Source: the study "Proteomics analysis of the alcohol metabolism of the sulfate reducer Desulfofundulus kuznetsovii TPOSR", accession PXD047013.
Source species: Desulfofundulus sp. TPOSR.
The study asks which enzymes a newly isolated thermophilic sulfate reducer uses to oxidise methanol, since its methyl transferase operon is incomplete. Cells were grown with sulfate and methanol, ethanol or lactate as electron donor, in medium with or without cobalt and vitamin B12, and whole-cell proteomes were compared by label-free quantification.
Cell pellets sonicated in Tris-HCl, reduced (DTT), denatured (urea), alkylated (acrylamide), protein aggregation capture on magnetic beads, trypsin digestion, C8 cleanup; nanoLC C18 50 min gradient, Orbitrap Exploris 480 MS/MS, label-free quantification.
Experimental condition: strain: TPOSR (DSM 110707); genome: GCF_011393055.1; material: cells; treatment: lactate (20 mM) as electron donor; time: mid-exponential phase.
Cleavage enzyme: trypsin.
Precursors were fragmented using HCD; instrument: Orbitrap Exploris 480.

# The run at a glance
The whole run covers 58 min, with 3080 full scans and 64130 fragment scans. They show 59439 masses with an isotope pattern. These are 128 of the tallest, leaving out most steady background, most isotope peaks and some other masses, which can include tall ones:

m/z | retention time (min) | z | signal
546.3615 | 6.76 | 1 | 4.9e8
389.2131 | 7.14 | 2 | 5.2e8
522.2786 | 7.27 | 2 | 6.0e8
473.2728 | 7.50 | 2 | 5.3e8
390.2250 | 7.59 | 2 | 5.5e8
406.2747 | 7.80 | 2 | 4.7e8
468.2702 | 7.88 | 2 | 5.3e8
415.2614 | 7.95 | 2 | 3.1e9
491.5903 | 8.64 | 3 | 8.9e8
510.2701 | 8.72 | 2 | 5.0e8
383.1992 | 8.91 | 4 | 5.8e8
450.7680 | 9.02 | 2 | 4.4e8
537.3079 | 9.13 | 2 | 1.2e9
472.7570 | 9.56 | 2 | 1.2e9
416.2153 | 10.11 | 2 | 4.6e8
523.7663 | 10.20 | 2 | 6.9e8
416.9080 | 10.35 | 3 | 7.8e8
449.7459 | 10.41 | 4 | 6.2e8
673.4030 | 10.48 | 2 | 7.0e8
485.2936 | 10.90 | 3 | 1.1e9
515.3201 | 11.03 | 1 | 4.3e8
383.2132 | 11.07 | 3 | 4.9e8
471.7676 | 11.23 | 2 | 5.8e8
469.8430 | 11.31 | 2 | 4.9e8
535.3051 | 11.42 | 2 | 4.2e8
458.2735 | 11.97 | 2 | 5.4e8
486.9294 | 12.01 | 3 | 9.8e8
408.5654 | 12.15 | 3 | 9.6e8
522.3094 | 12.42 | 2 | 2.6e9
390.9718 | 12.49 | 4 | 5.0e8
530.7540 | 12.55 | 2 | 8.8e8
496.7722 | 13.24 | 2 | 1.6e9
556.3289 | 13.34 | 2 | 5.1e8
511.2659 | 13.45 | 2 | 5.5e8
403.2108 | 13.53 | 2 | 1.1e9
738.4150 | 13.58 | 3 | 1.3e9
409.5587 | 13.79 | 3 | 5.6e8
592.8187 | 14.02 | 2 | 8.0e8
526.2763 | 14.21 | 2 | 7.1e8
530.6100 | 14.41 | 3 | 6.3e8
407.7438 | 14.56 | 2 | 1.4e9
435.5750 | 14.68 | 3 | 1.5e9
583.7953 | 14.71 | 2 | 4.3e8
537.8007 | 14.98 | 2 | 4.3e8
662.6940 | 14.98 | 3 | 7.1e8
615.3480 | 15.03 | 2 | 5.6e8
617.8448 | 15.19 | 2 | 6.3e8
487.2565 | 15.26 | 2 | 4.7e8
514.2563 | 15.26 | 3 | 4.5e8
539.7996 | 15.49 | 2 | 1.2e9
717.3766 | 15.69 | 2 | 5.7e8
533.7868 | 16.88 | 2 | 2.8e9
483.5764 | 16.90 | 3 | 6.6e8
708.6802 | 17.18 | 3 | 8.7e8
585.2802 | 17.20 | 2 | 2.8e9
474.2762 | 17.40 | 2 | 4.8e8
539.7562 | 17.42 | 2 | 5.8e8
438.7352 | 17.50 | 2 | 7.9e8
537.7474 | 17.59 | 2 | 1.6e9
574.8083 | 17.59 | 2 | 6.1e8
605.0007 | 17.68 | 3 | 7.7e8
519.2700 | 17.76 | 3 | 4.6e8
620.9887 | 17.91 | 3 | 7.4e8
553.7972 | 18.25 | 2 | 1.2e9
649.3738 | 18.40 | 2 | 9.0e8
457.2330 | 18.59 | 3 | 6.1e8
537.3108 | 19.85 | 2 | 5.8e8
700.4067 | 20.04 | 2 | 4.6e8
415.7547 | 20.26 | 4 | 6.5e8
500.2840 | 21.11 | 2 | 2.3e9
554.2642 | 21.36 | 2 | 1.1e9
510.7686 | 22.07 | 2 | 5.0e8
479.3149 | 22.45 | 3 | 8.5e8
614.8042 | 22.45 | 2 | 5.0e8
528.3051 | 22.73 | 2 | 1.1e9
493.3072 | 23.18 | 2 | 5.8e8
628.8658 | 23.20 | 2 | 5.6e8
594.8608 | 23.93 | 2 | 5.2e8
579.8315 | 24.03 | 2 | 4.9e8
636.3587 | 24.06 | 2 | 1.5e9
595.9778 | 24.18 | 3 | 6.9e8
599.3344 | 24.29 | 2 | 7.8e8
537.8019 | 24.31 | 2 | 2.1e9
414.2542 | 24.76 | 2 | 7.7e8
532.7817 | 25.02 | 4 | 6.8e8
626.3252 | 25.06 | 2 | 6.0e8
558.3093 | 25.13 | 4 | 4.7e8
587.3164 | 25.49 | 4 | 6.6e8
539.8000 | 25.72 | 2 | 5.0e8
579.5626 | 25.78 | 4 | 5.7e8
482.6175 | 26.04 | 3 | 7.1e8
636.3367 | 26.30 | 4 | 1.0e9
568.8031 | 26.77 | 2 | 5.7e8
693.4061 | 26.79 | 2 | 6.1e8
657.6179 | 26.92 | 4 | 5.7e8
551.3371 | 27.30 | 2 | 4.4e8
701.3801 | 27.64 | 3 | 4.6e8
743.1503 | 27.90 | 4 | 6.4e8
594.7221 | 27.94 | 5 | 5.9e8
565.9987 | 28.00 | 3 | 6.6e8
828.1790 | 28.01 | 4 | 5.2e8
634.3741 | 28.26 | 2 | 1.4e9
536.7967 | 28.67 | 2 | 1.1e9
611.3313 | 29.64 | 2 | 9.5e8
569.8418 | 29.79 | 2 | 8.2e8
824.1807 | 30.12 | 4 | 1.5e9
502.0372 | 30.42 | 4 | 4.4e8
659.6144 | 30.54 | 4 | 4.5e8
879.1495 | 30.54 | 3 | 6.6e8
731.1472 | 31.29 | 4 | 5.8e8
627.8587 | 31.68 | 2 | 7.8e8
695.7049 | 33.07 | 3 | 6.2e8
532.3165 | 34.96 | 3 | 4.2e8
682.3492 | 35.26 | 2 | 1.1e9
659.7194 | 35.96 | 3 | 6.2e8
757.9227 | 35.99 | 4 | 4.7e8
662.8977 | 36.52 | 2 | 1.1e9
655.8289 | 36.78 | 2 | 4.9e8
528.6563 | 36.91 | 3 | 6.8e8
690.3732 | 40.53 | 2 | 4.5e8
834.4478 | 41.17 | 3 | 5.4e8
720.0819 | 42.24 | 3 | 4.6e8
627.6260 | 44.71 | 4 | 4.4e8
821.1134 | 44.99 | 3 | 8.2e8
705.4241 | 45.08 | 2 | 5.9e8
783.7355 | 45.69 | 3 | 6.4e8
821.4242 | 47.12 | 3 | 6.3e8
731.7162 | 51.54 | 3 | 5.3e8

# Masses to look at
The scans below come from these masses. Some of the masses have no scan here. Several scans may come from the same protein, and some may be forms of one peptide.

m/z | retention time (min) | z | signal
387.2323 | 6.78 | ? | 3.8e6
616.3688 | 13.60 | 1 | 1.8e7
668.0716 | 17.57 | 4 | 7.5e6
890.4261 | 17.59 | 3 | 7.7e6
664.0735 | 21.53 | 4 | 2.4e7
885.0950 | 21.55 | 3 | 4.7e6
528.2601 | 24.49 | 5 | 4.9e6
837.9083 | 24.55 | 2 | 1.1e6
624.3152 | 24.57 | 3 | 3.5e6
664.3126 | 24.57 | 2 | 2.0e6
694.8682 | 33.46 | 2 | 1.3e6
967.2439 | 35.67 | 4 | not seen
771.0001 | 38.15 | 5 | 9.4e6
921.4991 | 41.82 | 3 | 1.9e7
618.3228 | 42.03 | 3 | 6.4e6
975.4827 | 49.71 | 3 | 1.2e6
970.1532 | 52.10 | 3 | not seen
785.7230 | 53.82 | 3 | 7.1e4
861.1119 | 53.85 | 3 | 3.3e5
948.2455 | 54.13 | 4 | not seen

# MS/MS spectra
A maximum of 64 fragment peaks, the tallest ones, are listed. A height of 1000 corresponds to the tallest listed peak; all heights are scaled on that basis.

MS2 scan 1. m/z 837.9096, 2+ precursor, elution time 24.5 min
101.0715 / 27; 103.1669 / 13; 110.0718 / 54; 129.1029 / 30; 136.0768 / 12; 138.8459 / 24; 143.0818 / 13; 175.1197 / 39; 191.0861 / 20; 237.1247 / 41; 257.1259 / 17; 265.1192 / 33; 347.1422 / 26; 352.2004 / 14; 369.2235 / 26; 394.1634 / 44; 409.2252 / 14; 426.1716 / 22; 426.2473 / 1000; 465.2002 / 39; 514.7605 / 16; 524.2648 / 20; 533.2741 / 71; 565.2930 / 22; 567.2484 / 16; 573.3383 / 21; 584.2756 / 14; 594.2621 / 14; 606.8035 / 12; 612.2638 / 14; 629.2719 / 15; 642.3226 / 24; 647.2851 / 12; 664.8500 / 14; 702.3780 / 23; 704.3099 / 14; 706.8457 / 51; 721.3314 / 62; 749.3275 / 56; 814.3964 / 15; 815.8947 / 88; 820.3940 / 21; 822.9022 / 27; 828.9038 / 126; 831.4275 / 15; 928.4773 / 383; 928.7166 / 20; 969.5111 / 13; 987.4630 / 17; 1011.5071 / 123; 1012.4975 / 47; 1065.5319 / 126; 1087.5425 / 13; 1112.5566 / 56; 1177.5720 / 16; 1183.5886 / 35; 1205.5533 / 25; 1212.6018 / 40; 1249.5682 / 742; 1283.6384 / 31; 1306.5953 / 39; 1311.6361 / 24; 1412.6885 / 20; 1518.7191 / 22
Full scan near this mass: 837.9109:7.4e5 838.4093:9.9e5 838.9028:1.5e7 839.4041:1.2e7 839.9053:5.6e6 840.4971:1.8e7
Peptide candidates:
1. SMQQATPSRFDGPPR (high)
Ion assignments: 175.1197 y1 | 369.2235 y3 | 426.2473 y4 | 514.7605 y9^2 | 565.2930 y10^2 | 664.8500 y12^2 | 347.1422 b3 | 647.2851 b6 | 987.4630 b9 | 1249.5682 b11 | 1306.5953 b12 | 352.2004 y3-17 | 409.2252 y4-17 | 1011.5071 y9-17 | 1112.5566 y10-17 | 1183.5886 y11-17 | 1311.6361 y12-17 | 629.2719 b6-18 | 191.0861 a2 | 828.9038 prec-18^2 | 257.1259 internal-QQ | 101.0715 imm. Q

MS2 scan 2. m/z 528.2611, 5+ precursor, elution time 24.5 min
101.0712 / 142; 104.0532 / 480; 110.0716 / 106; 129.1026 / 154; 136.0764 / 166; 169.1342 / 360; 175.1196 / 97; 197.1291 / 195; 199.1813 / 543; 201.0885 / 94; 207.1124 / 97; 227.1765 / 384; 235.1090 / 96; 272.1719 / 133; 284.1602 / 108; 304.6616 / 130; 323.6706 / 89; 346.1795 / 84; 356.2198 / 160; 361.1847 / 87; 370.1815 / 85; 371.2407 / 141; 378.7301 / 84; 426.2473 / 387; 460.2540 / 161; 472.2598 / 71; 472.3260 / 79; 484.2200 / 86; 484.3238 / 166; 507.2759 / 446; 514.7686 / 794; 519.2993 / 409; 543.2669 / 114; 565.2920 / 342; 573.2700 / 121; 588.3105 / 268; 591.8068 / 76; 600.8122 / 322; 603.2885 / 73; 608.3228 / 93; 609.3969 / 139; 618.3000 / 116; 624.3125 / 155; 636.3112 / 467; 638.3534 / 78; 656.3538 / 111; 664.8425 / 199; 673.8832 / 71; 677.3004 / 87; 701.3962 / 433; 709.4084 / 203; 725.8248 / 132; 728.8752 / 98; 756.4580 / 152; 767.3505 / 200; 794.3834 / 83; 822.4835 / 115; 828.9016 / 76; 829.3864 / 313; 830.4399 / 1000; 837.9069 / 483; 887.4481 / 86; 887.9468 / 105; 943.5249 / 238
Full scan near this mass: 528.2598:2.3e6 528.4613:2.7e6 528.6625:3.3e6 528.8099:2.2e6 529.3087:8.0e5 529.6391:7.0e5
Relative to scan 1, the neutral mass is about 962.46 Da heavier. The peaks in common include scan 1's y1, y4, y9^2, y10^2 and y12^2.
Peptide candidates:
1. GSHSGPLMPVSMQQATPSRFDGPPR (high)
Ion assignments: 175.1196 y1 | 272.1719 y2 | 426.2473 y4 | 514.7686 y9^2 | 565.2920 y10^2 | 600.8122 y11^2 | 664.8425 y12^2 | 728.8752 y13^2 | 794.3834 y14^2 | 837.9069 y15^2 | 887.4481 y16^2 | 624.3125 y17^3 | 636.3112 b7 | 767.3505 b8 | 591.8068 y11-18^2 | 828.9016 y15-18^2 | 829.3864 y15-17^2 | 618.3000 b7-18 | 284.1602 internal-PVS | 603.2885 internal-PSRFD | 101.0712 imm. Q | 104.0532 imm. M | 110.0716 imm. H | 887.9468 y16^2 iso1

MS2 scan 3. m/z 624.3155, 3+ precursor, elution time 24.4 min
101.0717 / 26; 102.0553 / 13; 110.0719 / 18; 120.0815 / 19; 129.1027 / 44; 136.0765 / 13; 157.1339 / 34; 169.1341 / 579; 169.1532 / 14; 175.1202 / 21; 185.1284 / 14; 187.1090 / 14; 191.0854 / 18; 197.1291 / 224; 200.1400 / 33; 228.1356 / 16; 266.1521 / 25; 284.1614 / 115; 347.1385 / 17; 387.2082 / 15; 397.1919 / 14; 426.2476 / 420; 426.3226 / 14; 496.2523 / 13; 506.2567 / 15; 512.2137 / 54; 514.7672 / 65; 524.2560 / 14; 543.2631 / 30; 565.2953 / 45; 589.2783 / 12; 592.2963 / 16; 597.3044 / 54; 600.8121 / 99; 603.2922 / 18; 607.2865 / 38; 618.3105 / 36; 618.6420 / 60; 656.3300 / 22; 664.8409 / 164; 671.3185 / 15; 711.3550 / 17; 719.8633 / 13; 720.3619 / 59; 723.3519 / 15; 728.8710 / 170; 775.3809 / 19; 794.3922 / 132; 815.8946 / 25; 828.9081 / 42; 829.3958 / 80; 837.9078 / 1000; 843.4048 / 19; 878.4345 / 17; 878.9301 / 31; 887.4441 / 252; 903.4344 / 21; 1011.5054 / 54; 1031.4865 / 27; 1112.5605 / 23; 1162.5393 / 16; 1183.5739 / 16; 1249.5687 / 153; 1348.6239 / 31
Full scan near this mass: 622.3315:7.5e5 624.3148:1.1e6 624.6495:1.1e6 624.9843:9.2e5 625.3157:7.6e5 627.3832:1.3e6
Against scan 1, this peptide measures about 196.12 Da heavier. The two peak together, so the shorter may have broken off the longer in the ion source. Recurring here: that scan's y1, y4, y9^2, y10^2 and y12^2. Moved by the same mass: scan 1's b3 to 543.2631 (b5 here), b6 to 843.4048 (b8 here).
Peptide candidates:
1. PVSMQQATPSRFDGPPR (high)
Ion assignments: 175.1202 y1 | 426.2476 y4 | 514.7672 y9^2 | 565.2953 y10^2 | 600.8121 y11^2 | 664.8409 y12^2 | 728.8710 y13^2 | 794.3922 y14^2 | 837.9078 y15^2 | 887.4441 y16^2 | 197.1291 b2 | 284.1614 b3 | 543.2631 b5 | 671.3185 b6 | 843.4048 b8 | 592.2963 b11^2 | 723.3519 b13^2 | 1011.5054 y9-17 | 506.2567 y9-17^2 | 1112.5605 y10-17 | 656.3300 y12-17^2 | 719.8633 y13-18^2 | 720.3619 y13-17^2 | 828.9081 y15-18^2 | 829.3958 y15-17^2 | 878.4345 y16-18^2 | 878.9301 y16-17^2 | 266.1521 b3-18 | 397.1919 b4-18 | 169.1341 a2 | 618.3105 prec-18^3 | 618.6420 prec-17^3 | 187.1090 internal-VS | 347.1385 internal-SMQ | 603.2922 internal-PSRFD | 101.0717 imm. Q | 120.0815 imm. F

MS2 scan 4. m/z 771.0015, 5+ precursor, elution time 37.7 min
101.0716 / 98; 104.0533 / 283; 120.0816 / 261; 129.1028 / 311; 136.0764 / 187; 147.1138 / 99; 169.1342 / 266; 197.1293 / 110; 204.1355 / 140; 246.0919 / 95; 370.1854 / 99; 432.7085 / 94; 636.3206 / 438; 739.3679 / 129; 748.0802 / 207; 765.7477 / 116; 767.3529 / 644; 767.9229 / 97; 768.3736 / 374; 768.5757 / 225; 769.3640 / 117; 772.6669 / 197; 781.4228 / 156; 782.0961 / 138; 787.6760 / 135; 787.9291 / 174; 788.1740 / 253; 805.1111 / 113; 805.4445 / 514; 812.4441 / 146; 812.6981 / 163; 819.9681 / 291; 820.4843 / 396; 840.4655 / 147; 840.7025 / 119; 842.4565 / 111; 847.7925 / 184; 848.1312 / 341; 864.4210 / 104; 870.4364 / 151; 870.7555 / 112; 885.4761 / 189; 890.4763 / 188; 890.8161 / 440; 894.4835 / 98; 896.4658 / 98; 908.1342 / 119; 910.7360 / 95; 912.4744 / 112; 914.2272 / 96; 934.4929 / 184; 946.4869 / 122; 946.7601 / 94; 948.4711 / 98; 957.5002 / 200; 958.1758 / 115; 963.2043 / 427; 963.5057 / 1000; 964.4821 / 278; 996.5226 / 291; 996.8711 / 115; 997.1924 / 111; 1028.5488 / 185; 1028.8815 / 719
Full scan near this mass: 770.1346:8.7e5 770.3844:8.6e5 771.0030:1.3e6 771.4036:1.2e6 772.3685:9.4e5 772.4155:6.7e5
Peptide candidates:
1. GSHSGPLMPVSMQQATPSRFDGPPRVVALGFQLAEGK with an M+1 precursor (fairly high)
Ion assignments: 147.1138 y1 | 204.1355 y2 | 819.9681 y16^2 | 781.4228 y22^3 | 805.1111 y23^3 | 847.7925 y24^3 | 890.4763 y25^3 | 1028.5488 y29^3 | 636.3206 b7 | 767.3529 b8 | 864.4210 b9 | 432.7085 b9^2 | 963.5057 b28^3 | 129.1028 y1-18 | 101.0716 imm. Q | 104.0533 imm. M | 120.0816 imm. F | 805.4445 y23^3 iso1 | 848.1312 y24^3 iso1 | 890.8161 y25^3 iso1 | 1028.8815 y29^3 iso1

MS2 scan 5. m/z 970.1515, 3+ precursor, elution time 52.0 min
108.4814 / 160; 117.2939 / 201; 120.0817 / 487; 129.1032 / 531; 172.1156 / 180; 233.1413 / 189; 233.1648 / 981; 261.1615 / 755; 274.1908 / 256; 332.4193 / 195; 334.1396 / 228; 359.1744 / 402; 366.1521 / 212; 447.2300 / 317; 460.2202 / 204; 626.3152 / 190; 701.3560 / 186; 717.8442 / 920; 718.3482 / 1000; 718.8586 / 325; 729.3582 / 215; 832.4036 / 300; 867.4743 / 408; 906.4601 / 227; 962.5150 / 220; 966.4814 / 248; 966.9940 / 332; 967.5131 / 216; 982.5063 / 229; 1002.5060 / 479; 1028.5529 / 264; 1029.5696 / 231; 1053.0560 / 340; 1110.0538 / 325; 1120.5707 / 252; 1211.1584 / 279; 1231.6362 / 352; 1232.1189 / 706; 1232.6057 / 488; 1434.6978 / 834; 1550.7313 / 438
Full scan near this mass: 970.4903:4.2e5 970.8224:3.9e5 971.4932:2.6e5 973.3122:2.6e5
Peptide candidates:
1. IFADPFNTAGLVIDPSMHDGFIFEVR (medium)
2. IFADPFNTAGLVIDPSMHDGFLFEVR (very low)
Ion assignments (first sequence): 274.1908 y2 | 867.4743 y7 | 982.5063 y8 | 1434.6978 y12 | 717.8442 y12^2 | 966.4814 y17^2 | 1231.6362 y22^2 | 261.1615 b2 | 447.2300 b4 | 906.4601 b8 | 1232.6057 y10-18 | 233.1648 a2 | 334.1396 internal-FAD | 359.1744 internal-PFN | 460.2202 internal-PFNT | 120.0817 imm. F | 718.3482 y12^2 iso1

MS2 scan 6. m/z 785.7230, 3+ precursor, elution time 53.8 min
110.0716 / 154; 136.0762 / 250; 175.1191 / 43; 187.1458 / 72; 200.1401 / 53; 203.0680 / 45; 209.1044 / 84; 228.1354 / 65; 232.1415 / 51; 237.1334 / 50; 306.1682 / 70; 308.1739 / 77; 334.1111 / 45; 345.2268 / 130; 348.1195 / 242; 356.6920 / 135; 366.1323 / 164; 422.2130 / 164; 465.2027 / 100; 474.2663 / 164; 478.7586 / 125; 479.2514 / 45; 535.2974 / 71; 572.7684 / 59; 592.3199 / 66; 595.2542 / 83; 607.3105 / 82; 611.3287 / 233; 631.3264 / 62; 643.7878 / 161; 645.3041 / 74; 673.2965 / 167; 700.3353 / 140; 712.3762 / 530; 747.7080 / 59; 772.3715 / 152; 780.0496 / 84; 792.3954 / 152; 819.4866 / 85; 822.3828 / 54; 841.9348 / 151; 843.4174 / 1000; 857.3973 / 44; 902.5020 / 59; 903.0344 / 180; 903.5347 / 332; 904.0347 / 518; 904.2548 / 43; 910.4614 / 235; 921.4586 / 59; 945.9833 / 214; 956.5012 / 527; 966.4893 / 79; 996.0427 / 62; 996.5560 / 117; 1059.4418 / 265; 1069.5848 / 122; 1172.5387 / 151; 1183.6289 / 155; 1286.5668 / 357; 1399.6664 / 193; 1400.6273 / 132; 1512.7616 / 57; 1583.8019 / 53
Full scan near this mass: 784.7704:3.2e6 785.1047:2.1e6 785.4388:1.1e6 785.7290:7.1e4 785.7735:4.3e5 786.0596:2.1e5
Peptide candidates:
1. DSYVAHVGDDINLIMTHELGR (high)
Ion assignments: 175.1191 y1 | 232.1415 y2 | 345.2268 y3 | 474.2663 y4 | 611.3287 y5 | 306.1682 y5^2 | 712.3762 y6 | 356.6920 y6^2 | 843.4174 y7 | 422.2130 y7^2 | 956.5012 y8 | 478.7586 y8^2 | 1069.5848 y9 | 535.2974 y9^2 | 1183.6289 y10 | 592.3199 y10^2 | 1583.8019 y14 | 792.3954 y14^2 | 841.9348 y15^2 | 910.4614 y16^2 | 945.9833 y17^2 | 203.0680 b2 | 366.1323 b3 | 465.2027 b4 | 673.2965 b6 | 772.3715 b7 | 1059.4418 b10 | 1172.5387 b11 | 1286.5668 b12 | 643.7878 b12^2 | 1399.6664 b13 | 700.3353 b13^2 | 822.3828 b15^2 | 348.1195 b3-18 | 645.3041 a6 | 780.0496 prec-17^3 | 200.1401 internal-IN-28 | 209.1044 internal-AH | 228.1354 internal-IN | 237.1334 internal-HV | 308.1739 internal-VAH | 110.0716 imm. H | 136.0762 imm. Y

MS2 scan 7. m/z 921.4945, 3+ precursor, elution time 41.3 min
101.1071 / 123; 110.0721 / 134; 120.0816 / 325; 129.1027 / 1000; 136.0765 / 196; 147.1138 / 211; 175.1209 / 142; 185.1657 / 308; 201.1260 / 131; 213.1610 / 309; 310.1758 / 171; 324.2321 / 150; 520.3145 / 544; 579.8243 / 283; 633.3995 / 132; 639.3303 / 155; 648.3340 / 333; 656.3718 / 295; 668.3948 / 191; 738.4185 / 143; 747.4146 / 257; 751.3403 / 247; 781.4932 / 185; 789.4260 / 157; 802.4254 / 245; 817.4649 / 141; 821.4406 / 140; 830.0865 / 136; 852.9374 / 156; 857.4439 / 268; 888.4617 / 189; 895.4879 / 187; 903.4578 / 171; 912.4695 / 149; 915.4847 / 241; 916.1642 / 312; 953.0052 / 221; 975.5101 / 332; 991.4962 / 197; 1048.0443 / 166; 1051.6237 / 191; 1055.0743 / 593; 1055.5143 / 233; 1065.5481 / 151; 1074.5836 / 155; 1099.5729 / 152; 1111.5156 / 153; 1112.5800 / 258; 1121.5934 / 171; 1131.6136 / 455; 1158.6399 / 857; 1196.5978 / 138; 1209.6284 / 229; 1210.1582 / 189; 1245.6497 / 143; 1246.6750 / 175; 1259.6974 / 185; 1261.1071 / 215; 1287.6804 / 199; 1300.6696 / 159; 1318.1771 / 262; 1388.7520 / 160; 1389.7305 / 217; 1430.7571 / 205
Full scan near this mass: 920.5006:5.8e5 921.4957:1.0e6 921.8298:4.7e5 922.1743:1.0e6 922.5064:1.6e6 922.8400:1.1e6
Peptide candidates:
1. KSEPIIIFMADKTEPGAWNLPLYK with an M+1 precursor (low)
Ion assignments: 147.1138 y1 | 310.1758 y2 | 520.3145 y4 | 633.3995 y5 | 1158.6399 y10 | 579.8243 y10^2 | 1287.6804 y11 | 668.3948 b6 | 781.4932 b7 | 1245.6497 b11 | 802.4254 b14^2 | 1121.5934 b20^2 | 129.1027 y1-18 | 1112.5800 b20-18^2 | 101.1071 a1 | 915.4847 prec-17^3 | 324.2321 internal-PII | 639.3303 internal-PGAWNL | 120.0816 imm. F | 136.0765 imm. Y

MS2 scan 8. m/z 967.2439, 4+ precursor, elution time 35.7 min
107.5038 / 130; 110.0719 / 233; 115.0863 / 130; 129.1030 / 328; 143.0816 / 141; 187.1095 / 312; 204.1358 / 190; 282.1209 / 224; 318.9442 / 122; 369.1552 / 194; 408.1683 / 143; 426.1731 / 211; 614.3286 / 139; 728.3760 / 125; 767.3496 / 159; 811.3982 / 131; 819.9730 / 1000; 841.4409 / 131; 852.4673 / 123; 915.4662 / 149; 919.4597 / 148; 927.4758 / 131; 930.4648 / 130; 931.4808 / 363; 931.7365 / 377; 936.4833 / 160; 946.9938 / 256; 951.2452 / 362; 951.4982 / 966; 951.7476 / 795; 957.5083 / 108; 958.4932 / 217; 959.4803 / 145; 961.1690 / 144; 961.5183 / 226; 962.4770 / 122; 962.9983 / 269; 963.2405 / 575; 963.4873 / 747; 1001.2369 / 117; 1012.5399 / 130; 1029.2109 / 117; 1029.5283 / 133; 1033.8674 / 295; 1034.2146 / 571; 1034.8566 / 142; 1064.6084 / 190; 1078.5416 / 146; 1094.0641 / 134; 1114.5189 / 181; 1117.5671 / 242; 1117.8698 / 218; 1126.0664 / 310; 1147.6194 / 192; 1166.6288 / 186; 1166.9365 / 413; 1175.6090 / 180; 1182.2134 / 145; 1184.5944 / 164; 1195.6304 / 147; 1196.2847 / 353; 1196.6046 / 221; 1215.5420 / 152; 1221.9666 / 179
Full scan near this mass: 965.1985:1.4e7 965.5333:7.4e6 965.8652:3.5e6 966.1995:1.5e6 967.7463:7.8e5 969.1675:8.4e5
Peptide candidates:
1. GSHSGPLMPVSM(ox)QQATPSRFDGPPRVVALGFQLAEGK (low)
Ion assignments: 204.1358 y2 | 819.9730 y16^2 | 1033.8674 y29^3 | 1147.6194 y32^3 | 1166.6288 y33^3 | 1195.6304 y34^3 | 282.1209 b3 | 369.1552 b4 | 426.1731 b5 | 767.3496 b8 | 963.4873 b10 | 1114.5189 b21^2 | 129.1030 y1-18 | 187.1095 y2-17 | 408.1683 b5-18 | 951.2452 prec-64^4 | 962.9983 prec-17^4 | 110.0719 imm. H | 951.4982 prec-64^4 iso1 | 951.7476 prec-64^4 iso2 | 963.2405 prec-17^4 iso1

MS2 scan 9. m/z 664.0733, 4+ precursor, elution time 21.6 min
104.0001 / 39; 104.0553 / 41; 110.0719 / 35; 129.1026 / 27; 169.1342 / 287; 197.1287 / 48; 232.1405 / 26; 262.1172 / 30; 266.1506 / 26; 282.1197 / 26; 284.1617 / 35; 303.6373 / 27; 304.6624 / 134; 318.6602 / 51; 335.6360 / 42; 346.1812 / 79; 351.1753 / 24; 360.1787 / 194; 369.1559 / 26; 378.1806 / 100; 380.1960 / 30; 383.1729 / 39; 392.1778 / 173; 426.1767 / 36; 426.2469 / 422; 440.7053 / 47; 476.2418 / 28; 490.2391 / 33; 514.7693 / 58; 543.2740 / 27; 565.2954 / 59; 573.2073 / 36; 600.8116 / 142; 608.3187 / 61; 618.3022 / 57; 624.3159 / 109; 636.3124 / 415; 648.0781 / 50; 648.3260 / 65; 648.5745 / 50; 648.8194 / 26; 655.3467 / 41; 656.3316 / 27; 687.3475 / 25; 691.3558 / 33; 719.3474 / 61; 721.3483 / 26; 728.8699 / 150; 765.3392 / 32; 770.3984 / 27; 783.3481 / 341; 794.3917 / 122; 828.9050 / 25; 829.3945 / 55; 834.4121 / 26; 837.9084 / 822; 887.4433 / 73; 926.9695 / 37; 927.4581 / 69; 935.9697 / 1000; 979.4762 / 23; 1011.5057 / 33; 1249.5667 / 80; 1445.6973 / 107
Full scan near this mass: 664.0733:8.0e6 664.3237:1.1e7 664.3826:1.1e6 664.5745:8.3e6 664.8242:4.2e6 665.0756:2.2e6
Against scan 2, this peptide measures about 15.99 Da heavier. Recurring here: that scan's y9^2, y10^2, y11^2, y13^2, y14^2, y15^2, y16^2 and y17^3. Shifted by that mass: scan 2's b8 to 783.3481.
Peptide candidates:
1. GSHSGPLM(ox)PVSMQQATPSRFDGPPR (high)
Ion assignments: 426.2469 y4 | 514.7693 y9^2 | 565.2954 y10^2 | 600.8116 y11^2 | 728.8699 y13^2 | 794.3917 y14^2 | 837.9084 y15^2 | 887.4433 y16^2 | 935.9697 y17^2 | 624.3159 y17^3 | 282.1197 b3 | 369.1559 b4 | 426.1767 b5 | 262.1172 b6^2 | 636.3124 b7 | 318.6602 b7^2 | 783.3481 b8 | 392.1778 b8^2 | 440.7053 b9^2 | 979.4762 b10 | 490.2391 b10^2 | 1011.5057 y9-17 | 656.3316 y12-17^2 | 828.9050 y15-18^2 | 829.3945 y15-17^2 | 926.9695 y17-18^2 | 927.4581 y17-17^2 | 618.3022 b7-18 | 719.3474 b8-64 | 765.3392 b8-18 | 383.1729 b8-18^2 | 608.3187 a7 | 648.0781 prec-64^4 | 169.1342 internal-PV-28 | 197.1287 internal-PV | 266.1506 internal-PVS-18 | 284.1617 internal-PVS | 104.0553 imm. M | 110.0719 imm. H | 648.3260 prec-64^4 iso1 | 648.5745 prec-64^4 iso2 | 648.8194 prec-64^4 iso3

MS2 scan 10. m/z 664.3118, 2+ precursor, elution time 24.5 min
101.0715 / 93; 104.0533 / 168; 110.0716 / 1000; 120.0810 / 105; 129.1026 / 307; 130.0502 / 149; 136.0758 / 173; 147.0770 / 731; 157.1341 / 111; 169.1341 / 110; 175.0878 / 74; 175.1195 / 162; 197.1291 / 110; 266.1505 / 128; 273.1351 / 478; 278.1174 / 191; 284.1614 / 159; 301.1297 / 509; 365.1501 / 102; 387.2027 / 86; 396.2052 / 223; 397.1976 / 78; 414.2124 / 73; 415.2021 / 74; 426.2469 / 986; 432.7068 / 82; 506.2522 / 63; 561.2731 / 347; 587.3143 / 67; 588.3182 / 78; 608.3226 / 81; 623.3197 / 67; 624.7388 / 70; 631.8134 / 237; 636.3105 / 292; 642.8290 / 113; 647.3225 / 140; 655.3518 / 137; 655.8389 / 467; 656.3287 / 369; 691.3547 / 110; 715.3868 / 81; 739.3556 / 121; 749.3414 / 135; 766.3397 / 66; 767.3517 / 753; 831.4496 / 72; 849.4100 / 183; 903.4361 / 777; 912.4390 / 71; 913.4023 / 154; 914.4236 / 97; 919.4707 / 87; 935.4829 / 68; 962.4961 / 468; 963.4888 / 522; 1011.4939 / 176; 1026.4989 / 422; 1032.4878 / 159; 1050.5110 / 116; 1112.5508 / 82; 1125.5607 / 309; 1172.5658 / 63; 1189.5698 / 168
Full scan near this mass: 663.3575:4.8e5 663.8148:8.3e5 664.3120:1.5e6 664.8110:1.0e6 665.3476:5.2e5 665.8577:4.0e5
Peptide candidates:
1. GSHSGPLMPVSMQ (high)
Ion assignments: 147.0770 y1 | 278.1174 y2 | 365.1501 y3 | 561.2731 y5 | 636.3105 b7 | 767.3517 b8 | 432.7068 b9^2 | 1050.5110 b11 | 130.0502 y1-17 | 749.3414 b8-18 | 1032.4878 b11-18 | 739.3556 a8 | 266.1505 internal-PVS-18 | 284.1614 internal-PVS | 415.2021 internal-MPVS | 101.0715 imm. Q | 104.0533 imm. M | 110.0716 imm. H

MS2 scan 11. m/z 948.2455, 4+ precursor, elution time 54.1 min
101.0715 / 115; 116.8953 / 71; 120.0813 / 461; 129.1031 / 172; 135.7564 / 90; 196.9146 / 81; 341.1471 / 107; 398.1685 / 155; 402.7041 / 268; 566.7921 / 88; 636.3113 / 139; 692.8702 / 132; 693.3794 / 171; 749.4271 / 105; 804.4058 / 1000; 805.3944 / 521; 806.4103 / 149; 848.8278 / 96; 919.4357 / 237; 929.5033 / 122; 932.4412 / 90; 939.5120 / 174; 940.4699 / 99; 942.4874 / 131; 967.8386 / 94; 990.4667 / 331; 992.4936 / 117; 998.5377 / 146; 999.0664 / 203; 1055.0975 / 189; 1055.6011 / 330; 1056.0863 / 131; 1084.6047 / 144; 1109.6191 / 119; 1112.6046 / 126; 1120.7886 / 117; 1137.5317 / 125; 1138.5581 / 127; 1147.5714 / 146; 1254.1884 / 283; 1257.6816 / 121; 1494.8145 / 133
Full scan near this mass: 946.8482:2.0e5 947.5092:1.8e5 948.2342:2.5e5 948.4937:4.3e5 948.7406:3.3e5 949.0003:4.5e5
Peptide candidates:
1. FDGPPRVVALGFQLAEGKLIGPQDFFADPAFDQAR (fairly high)
Ion assignments: 636.3113 y5 | 804.4058 y7 | 402.7041 y7^2 | 919.4357 y8 | 990.4667 y9 | 1137.5317 y10 | 939.5120 b9 | 1109.6191 b11 | 692.8702 b13^2 | 749.4271 b14^2 | 998.5377 b19^2 | 1055.0975 b20^2 | 1138.5581 y21-17^2 | 341.1471 internal-PQD | 398.1685 internal-GPQD | 101.0715 imm. Q | 120.0813 imm. F | 1055.6011 b20^2 iso1

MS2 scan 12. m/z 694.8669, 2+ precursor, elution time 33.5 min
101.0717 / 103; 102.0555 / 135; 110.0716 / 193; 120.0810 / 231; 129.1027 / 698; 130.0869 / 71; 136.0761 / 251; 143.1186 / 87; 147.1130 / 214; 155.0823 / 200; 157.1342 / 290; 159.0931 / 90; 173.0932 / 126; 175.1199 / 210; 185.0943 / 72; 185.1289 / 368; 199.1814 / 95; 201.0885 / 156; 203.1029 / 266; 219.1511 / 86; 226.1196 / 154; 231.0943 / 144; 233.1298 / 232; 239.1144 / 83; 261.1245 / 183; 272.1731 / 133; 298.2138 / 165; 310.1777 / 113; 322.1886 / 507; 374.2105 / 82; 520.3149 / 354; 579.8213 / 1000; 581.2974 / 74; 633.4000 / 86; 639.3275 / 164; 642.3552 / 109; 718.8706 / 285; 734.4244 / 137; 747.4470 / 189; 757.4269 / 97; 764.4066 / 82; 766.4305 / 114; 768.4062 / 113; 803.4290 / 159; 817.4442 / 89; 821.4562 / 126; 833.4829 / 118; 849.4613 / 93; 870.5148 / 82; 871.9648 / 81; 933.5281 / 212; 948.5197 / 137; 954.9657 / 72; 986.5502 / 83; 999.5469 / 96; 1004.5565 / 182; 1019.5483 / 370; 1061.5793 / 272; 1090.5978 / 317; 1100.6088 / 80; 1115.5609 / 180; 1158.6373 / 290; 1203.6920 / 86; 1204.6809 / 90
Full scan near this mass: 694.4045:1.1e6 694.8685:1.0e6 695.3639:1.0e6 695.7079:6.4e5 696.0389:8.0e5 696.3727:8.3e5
Peptide candidates:
1. TEPGAWNLPLYK (high)
Ion assignments: 147.1130 y1 | 310.1777 y2 | 520.3149 y4 | 633.4000 y5 | 747.4470 y6 | 933.5281 y7 | 1004.5565 y8 | 1061.5793 y9 | 1158.6373 y10 | 579.8213 y10^2 | 231.0943 b2 | 129.1027 y1-18 | 130.0869 y1-17 | 203.1029 a2 | 226.1196 internal-PGA | 374.2105 internal-PLY | 639.3275 internal-PGAWNL | 102.0555 imm. E | 136.0761 imm. Y | 159.0931 imm. W
Probably mixed in: ALLAADVNFQVVK (2+), giving 185.1289 b2 | 298.2138 b3 | 734.4244 y6 | 948.5197 y8 | 1090.5978 y10

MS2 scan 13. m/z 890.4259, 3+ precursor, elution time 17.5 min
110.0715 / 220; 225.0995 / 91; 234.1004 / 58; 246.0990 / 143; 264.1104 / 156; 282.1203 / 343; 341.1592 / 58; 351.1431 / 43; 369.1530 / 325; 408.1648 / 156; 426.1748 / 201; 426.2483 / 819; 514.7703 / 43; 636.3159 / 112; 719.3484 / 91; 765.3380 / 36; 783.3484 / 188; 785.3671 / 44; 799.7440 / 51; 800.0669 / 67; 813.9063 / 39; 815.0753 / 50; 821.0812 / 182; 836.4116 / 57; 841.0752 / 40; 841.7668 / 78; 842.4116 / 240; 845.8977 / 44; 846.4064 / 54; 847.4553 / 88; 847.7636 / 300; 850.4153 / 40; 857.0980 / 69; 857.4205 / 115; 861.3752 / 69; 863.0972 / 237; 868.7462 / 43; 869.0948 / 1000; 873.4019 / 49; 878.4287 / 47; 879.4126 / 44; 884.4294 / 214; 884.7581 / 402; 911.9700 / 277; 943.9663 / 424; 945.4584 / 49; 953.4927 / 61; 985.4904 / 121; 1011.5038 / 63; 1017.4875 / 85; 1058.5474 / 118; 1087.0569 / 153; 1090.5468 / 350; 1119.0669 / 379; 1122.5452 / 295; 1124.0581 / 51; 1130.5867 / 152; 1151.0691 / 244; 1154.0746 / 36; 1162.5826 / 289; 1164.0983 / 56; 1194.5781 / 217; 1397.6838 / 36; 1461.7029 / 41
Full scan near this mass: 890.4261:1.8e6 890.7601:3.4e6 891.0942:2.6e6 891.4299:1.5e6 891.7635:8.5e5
Against scan 9, the neutral mass is about 15.99 Da heavier. The peaks in common include scan 9's b3, b4, b5, b7, b8, y4 and y9^2. Shifted by that mass, divided by the ion's charge: scan 9's y15^2 to 845.8977, y17^2 to 943.9663.
Peptide candidates:
1. GSHSGPLM(ox)PVSM(ox)QQATPSRFDGPPR (fairly high)
Ion assignments: 426.2483 y4 | 514.7703 y9^2 | 845.8977 y15^2 | 943.9663 y17^2 | 1017.4875 y18^2 | 1122.5452 y20^2 | 1151.0691 y21^2 | 1194.5781 y22^2 | 842.4116 y23^3 | 282.1203 b3 | 369.1530 b4 | 426.1748 b5 | 636.3159 b7 | 783.3484 b8 | 1011.5038 y9-17 | 813.9063 y15-64^2 | 911.9700 y17-64^2 | 985.4904 y18-64^2 | 1090.5468 y20-64^2 | 1119.0669 y21-64^2 | 1162.5826 y22-64^2 | 264.1104 b3-18 | 351.1431 b4-18 | 408.1648 b5-18 | 719.3484 b8-64 | 765.3380 b8-18 | 341.1592 a4 | 869.0948 prec-64^3 | 884.4294 prec-18^3 | 884.7581 prec-17^3 | 225.0995 internal-SH | 110.0715 imm. H | 846.4064 y15^2 iso1

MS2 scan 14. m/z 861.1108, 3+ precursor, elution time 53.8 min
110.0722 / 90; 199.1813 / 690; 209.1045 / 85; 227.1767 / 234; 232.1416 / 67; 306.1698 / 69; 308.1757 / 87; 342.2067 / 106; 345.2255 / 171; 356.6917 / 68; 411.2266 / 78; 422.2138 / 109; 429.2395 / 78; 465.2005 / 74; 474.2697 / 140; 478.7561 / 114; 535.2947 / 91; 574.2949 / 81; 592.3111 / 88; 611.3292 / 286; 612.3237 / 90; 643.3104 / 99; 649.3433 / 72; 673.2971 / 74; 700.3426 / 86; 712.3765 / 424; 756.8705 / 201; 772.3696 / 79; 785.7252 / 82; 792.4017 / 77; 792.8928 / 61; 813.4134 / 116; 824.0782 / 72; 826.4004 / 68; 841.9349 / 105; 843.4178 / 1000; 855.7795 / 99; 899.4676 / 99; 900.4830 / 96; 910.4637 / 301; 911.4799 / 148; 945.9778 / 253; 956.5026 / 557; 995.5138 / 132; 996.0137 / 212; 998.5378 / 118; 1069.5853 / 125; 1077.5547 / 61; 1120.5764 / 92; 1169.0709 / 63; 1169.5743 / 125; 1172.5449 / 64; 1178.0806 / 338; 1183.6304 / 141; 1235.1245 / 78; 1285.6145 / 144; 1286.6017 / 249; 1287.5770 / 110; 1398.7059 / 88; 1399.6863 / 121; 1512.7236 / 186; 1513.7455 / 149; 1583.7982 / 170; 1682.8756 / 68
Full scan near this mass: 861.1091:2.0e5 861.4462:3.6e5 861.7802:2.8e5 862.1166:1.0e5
Compared with scan 6, this peptide measures about 226.16 Da heavier. Shared peaks include scan 6's y9, y9^2, y10, y14, y14^2, y15^2, y16^2 and y17^2. Shifted by that mass: that scan's b2 to 429.2395 (b4 here), b6 to 899.4676 (b8 here), b7 to 998.5378 (b9 here), b10 to 1285.6145 (b12 here), b11 to 1398.7059 (b13 here).
Peptide candidates:
1. LIDSYVAHVGDDINLIMTHELGR (high)
Ion assignments: 232.1416 y2 | 345.2255 y3 | 474.2697 y4 | 611.3292 y5 | 306.1698 y5^2 | 712.3765 y6 | 356.6917 y6^2 | 843.4178 y7 | 422.2138 y7^2 | 956.5026 y8 | 478.7561 y8^2 | 1069.5853 y9 | 535.2947 y9^2 | 1183.6304 y10 | 1583.7982 y14 | 792.4017 y14^2 | 1682.8756 y15 | 841.9349 y15^2 | 910.4637 y16^2 | 945.9778 y17^2 | 995.5138 y18^2 | 1120.5764 y20^2 | 1178.0806 y21^2 | 785.7252 y21^3 | 227.1767 b2 | 342.2067 b3 | 429.2395 b4 | 899.4676 b8 | 998.5378 b9 | 1285.6145 b12 | 643.3104 b12^2 | 1398.7059 b13 | 1512.7236 b14 | 756.8705 b14^2 | 813.4134 b15^2 | 826.4004 y7-17 | 1169.0709 y21-18^2 | 1169.5743 y21-17^2 | 411.2266 b4-18 | 574.2949 b5-18 | 199.1813 a2 | 209.1045 internal-AH | 308.1757 internal-VAH | 465.2005 internal-DSYV | 110.0722 imm. H | 996.0137 y18^2 iso1

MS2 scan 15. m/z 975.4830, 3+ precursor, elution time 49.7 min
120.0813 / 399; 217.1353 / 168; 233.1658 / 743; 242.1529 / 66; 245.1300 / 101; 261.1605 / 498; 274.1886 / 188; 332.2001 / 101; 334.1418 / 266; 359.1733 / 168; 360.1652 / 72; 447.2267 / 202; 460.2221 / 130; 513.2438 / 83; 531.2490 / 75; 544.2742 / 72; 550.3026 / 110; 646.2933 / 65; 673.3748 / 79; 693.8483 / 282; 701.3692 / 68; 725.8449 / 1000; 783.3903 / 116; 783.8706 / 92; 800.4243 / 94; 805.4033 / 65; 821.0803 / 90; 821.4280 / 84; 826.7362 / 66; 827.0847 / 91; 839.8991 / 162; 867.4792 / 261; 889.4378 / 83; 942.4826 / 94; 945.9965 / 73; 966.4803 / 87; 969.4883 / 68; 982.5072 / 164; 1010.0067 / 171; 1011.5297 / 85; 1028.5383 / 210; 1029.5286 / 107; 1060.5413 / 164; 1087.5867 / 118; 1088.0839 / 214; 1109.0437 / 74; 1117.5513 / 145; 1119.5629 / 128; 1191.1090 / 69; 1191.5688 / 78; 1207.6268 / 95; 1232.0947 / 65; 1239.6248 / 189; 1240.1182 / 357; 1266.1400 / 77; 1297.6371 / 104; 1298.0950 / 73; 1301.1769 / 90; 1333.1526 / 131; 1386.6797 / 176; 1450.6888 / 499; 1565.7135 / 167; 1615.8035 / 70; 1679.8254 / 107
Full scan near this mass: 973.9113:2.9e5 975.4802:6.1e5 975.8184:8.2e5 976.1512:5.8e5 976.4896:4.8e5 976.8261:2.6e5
Peptide candidates:
1. IFADPFNTAGLVIDPSM(ox)HDGFIFEVR (medium)
2. IFADPFNTAGLVIDPSM(ox)HDGFLFEVR (very low)
Ion assignments (first sequence): 274.1886 y2 | 550.3026 y4 | 867.4792 y7 | 982.5072 y8 | 1119.5629 y9 | 1450.6888 y12 | 725.8449 y12^2 | 1565.7135 y13 | 839.8991 y14^2 | 889.4378 y15^2 | 945.9965 y16^2 | 1010.0067 y18^2 | 1060.5413 y19^2 | 1117.5513 y20^2 | 1191.1090 y21^2 | 1239.6248 y22^2 | 261.1605 b2 | 332.2001 b3 | 447.2267 b4 | 544.2742 b5 | 805.4033 b7 | 1386.6797 y12-64 | 693.8483 y12-64^2 | 1028.5383 y19-64^2 | 1109.0437 y20-17^2 | 233.1658 a2 | 969.4883 prec-18^3 | 217.1353 internal-PF-28 | 242.1529 internal-AGL | 245.1300 internal-PF | 334.1418 internal-FAD | 359.1733 internal-PFN | 460.2221 internal-PFNT | 120.0813 imm. F | 1240.1182 y22^2 iso1

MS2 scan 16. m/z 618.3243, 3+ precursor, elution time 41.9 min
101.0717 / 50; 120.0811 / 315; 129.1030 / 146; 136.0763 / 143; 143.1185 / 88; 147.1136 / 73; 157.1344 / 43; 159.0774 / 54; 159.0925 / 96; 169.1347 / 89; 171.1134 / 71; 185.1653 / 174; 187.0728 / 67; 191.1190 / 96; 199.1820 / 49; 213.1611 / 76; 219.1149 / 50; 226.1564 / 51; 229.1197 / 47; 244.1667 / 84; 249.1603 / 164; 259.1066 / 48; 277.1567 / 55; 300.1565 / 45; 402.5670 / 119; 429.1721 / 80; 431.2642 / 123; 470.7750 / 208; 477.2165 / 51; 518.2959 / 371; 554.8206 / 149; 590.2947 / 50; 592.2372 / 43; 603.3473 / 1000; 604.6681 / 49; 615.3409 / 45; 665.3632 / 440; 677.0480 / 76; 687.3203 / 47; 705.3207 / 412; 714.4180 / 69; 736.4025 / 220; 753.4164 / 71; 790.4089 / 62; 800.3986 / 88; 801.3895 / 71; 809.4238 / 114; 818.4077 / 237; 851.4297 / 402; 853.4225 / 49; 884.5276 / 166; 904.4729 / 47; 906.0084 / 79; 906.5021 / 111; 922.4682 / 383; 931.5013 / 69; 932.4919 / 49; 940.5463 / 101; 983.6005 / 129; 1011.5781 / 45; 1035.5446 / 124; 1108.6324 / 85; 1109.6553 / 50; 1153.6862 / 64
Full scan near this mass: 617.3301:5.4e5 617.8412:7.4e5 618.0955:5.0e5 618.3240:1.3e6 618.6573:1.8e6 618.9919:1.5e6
Peptide candidates:
1. LYGAGQDLLADAFSGNIK (high)
Ion assignments: 147.1136 y1 | 431.2642 y4 | 518.2959 y5 | 665.3632 y6 | 736.4025 y7 | 851.4297 y8 | 922.4682 y9 | 1035.5446 y10 | 277.1567 b2 | 590.2947 b6 | 705.3207 b7 | 818.4077 b8 | 931.5013 b9 | 129.1030 y1-18 | 687.3203 b7-18 | 800.3986 b8-18 | 801.3895 b8-17 | 249.1603 a2 | 790.4089 a8 | 159.0774 internal-AD-28 | 187.0728 internal-AD | 191.1190 internal-AF-28 | 219.1149 internal-AF | 229.1197 internal-DL | 259.1066 internal-SGN | 300.1565 internal-LAD | 101.0717 imm. Q | 120.0811 imm. F | 136.0763 imm. Y

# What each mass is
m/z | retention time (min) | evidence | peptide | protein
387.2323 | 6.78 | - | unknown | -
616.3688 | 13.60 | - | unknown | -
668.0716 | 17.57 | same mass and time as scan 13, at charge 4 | GSHSGPLM(ox)PVSM(ox)QQATPSRFDGPPR | fbp
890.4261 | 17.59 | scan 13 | GSHSGPLM(ox)PVSM(ox)QQATPSRFDGPPR | fbp
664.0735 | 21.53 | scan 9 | GSHSGPLM(ox)PVSMQQATPSRFDGPPR | fbp
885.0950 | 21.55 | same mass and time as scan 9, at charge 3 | GSHSGPLM(ox)PVSMQQATPSRFDGPPR | fbp
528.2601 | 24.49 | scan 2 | GSHSGPLMPVSMQQATPSRFDGPPR | fbp
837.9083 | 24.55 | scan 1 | SMQQATPSRFDGPPR | fbp
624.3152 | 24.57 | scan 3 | PVSMQQATPSRFDGPPR | fbp
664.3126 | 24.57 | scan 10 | GSHSGPLMPVSMQ | fbp
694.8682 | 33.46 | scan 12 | TEPGAWNLPLYK | fbp
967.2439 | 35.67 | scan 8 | GSHSGPLMPVSM(ox)QQATPSRFDGPPRVVALGFQLAEGK (uncertain) | fbp, if the peptide is right
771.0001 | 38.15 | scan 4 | GSHSGPLMPVSMQQATPSRFDGPPRVVALGFQLAEGK with an M+1 precursor | fbp
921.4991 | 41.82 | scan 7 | KSEPIIIFMADKTEPGAWNLPLYK with an M+1 precursor (uncertain) | fbp, if the peptide is right
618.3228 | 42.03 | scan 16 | LYGAGQDLLADAFSGNIK | fbp
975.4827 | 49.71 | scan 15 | IFADPFNTAGLVIDPSM(ox)HDGFIFEVR (I or L uncertain) | fbp
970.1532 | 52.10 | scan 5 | IFADPFNTAGLVIDPSMHDGFIFEVR (I or L uncertain) | fbp
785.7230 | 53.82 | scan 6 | DSYVAHVGDDINLIMTHELGR | fbp
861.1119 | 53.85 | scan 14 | LIDSYVAHVGDDINLIMTHELGR | fbp
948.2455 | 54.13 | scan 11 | FDGPPRVVALGFQLAEGKLIGPQDFFADPAFDQAR | fbp

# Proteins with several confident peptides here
- Scans 1, 2, 3, 4, 5, 6, 9, 10, 11, 12, 13, 14, 15 and 16: 11 peptides of Fructose-1,6-bisphosphate aldolase/phosphatase (fbp, A0A1M6EZI1, Desulfofundulus thermosubterraneus). These scans cover residues 41-63, 88-105, 132-169 and 265-318 of its 364 residues. Scans 7 and 8 may belong here too.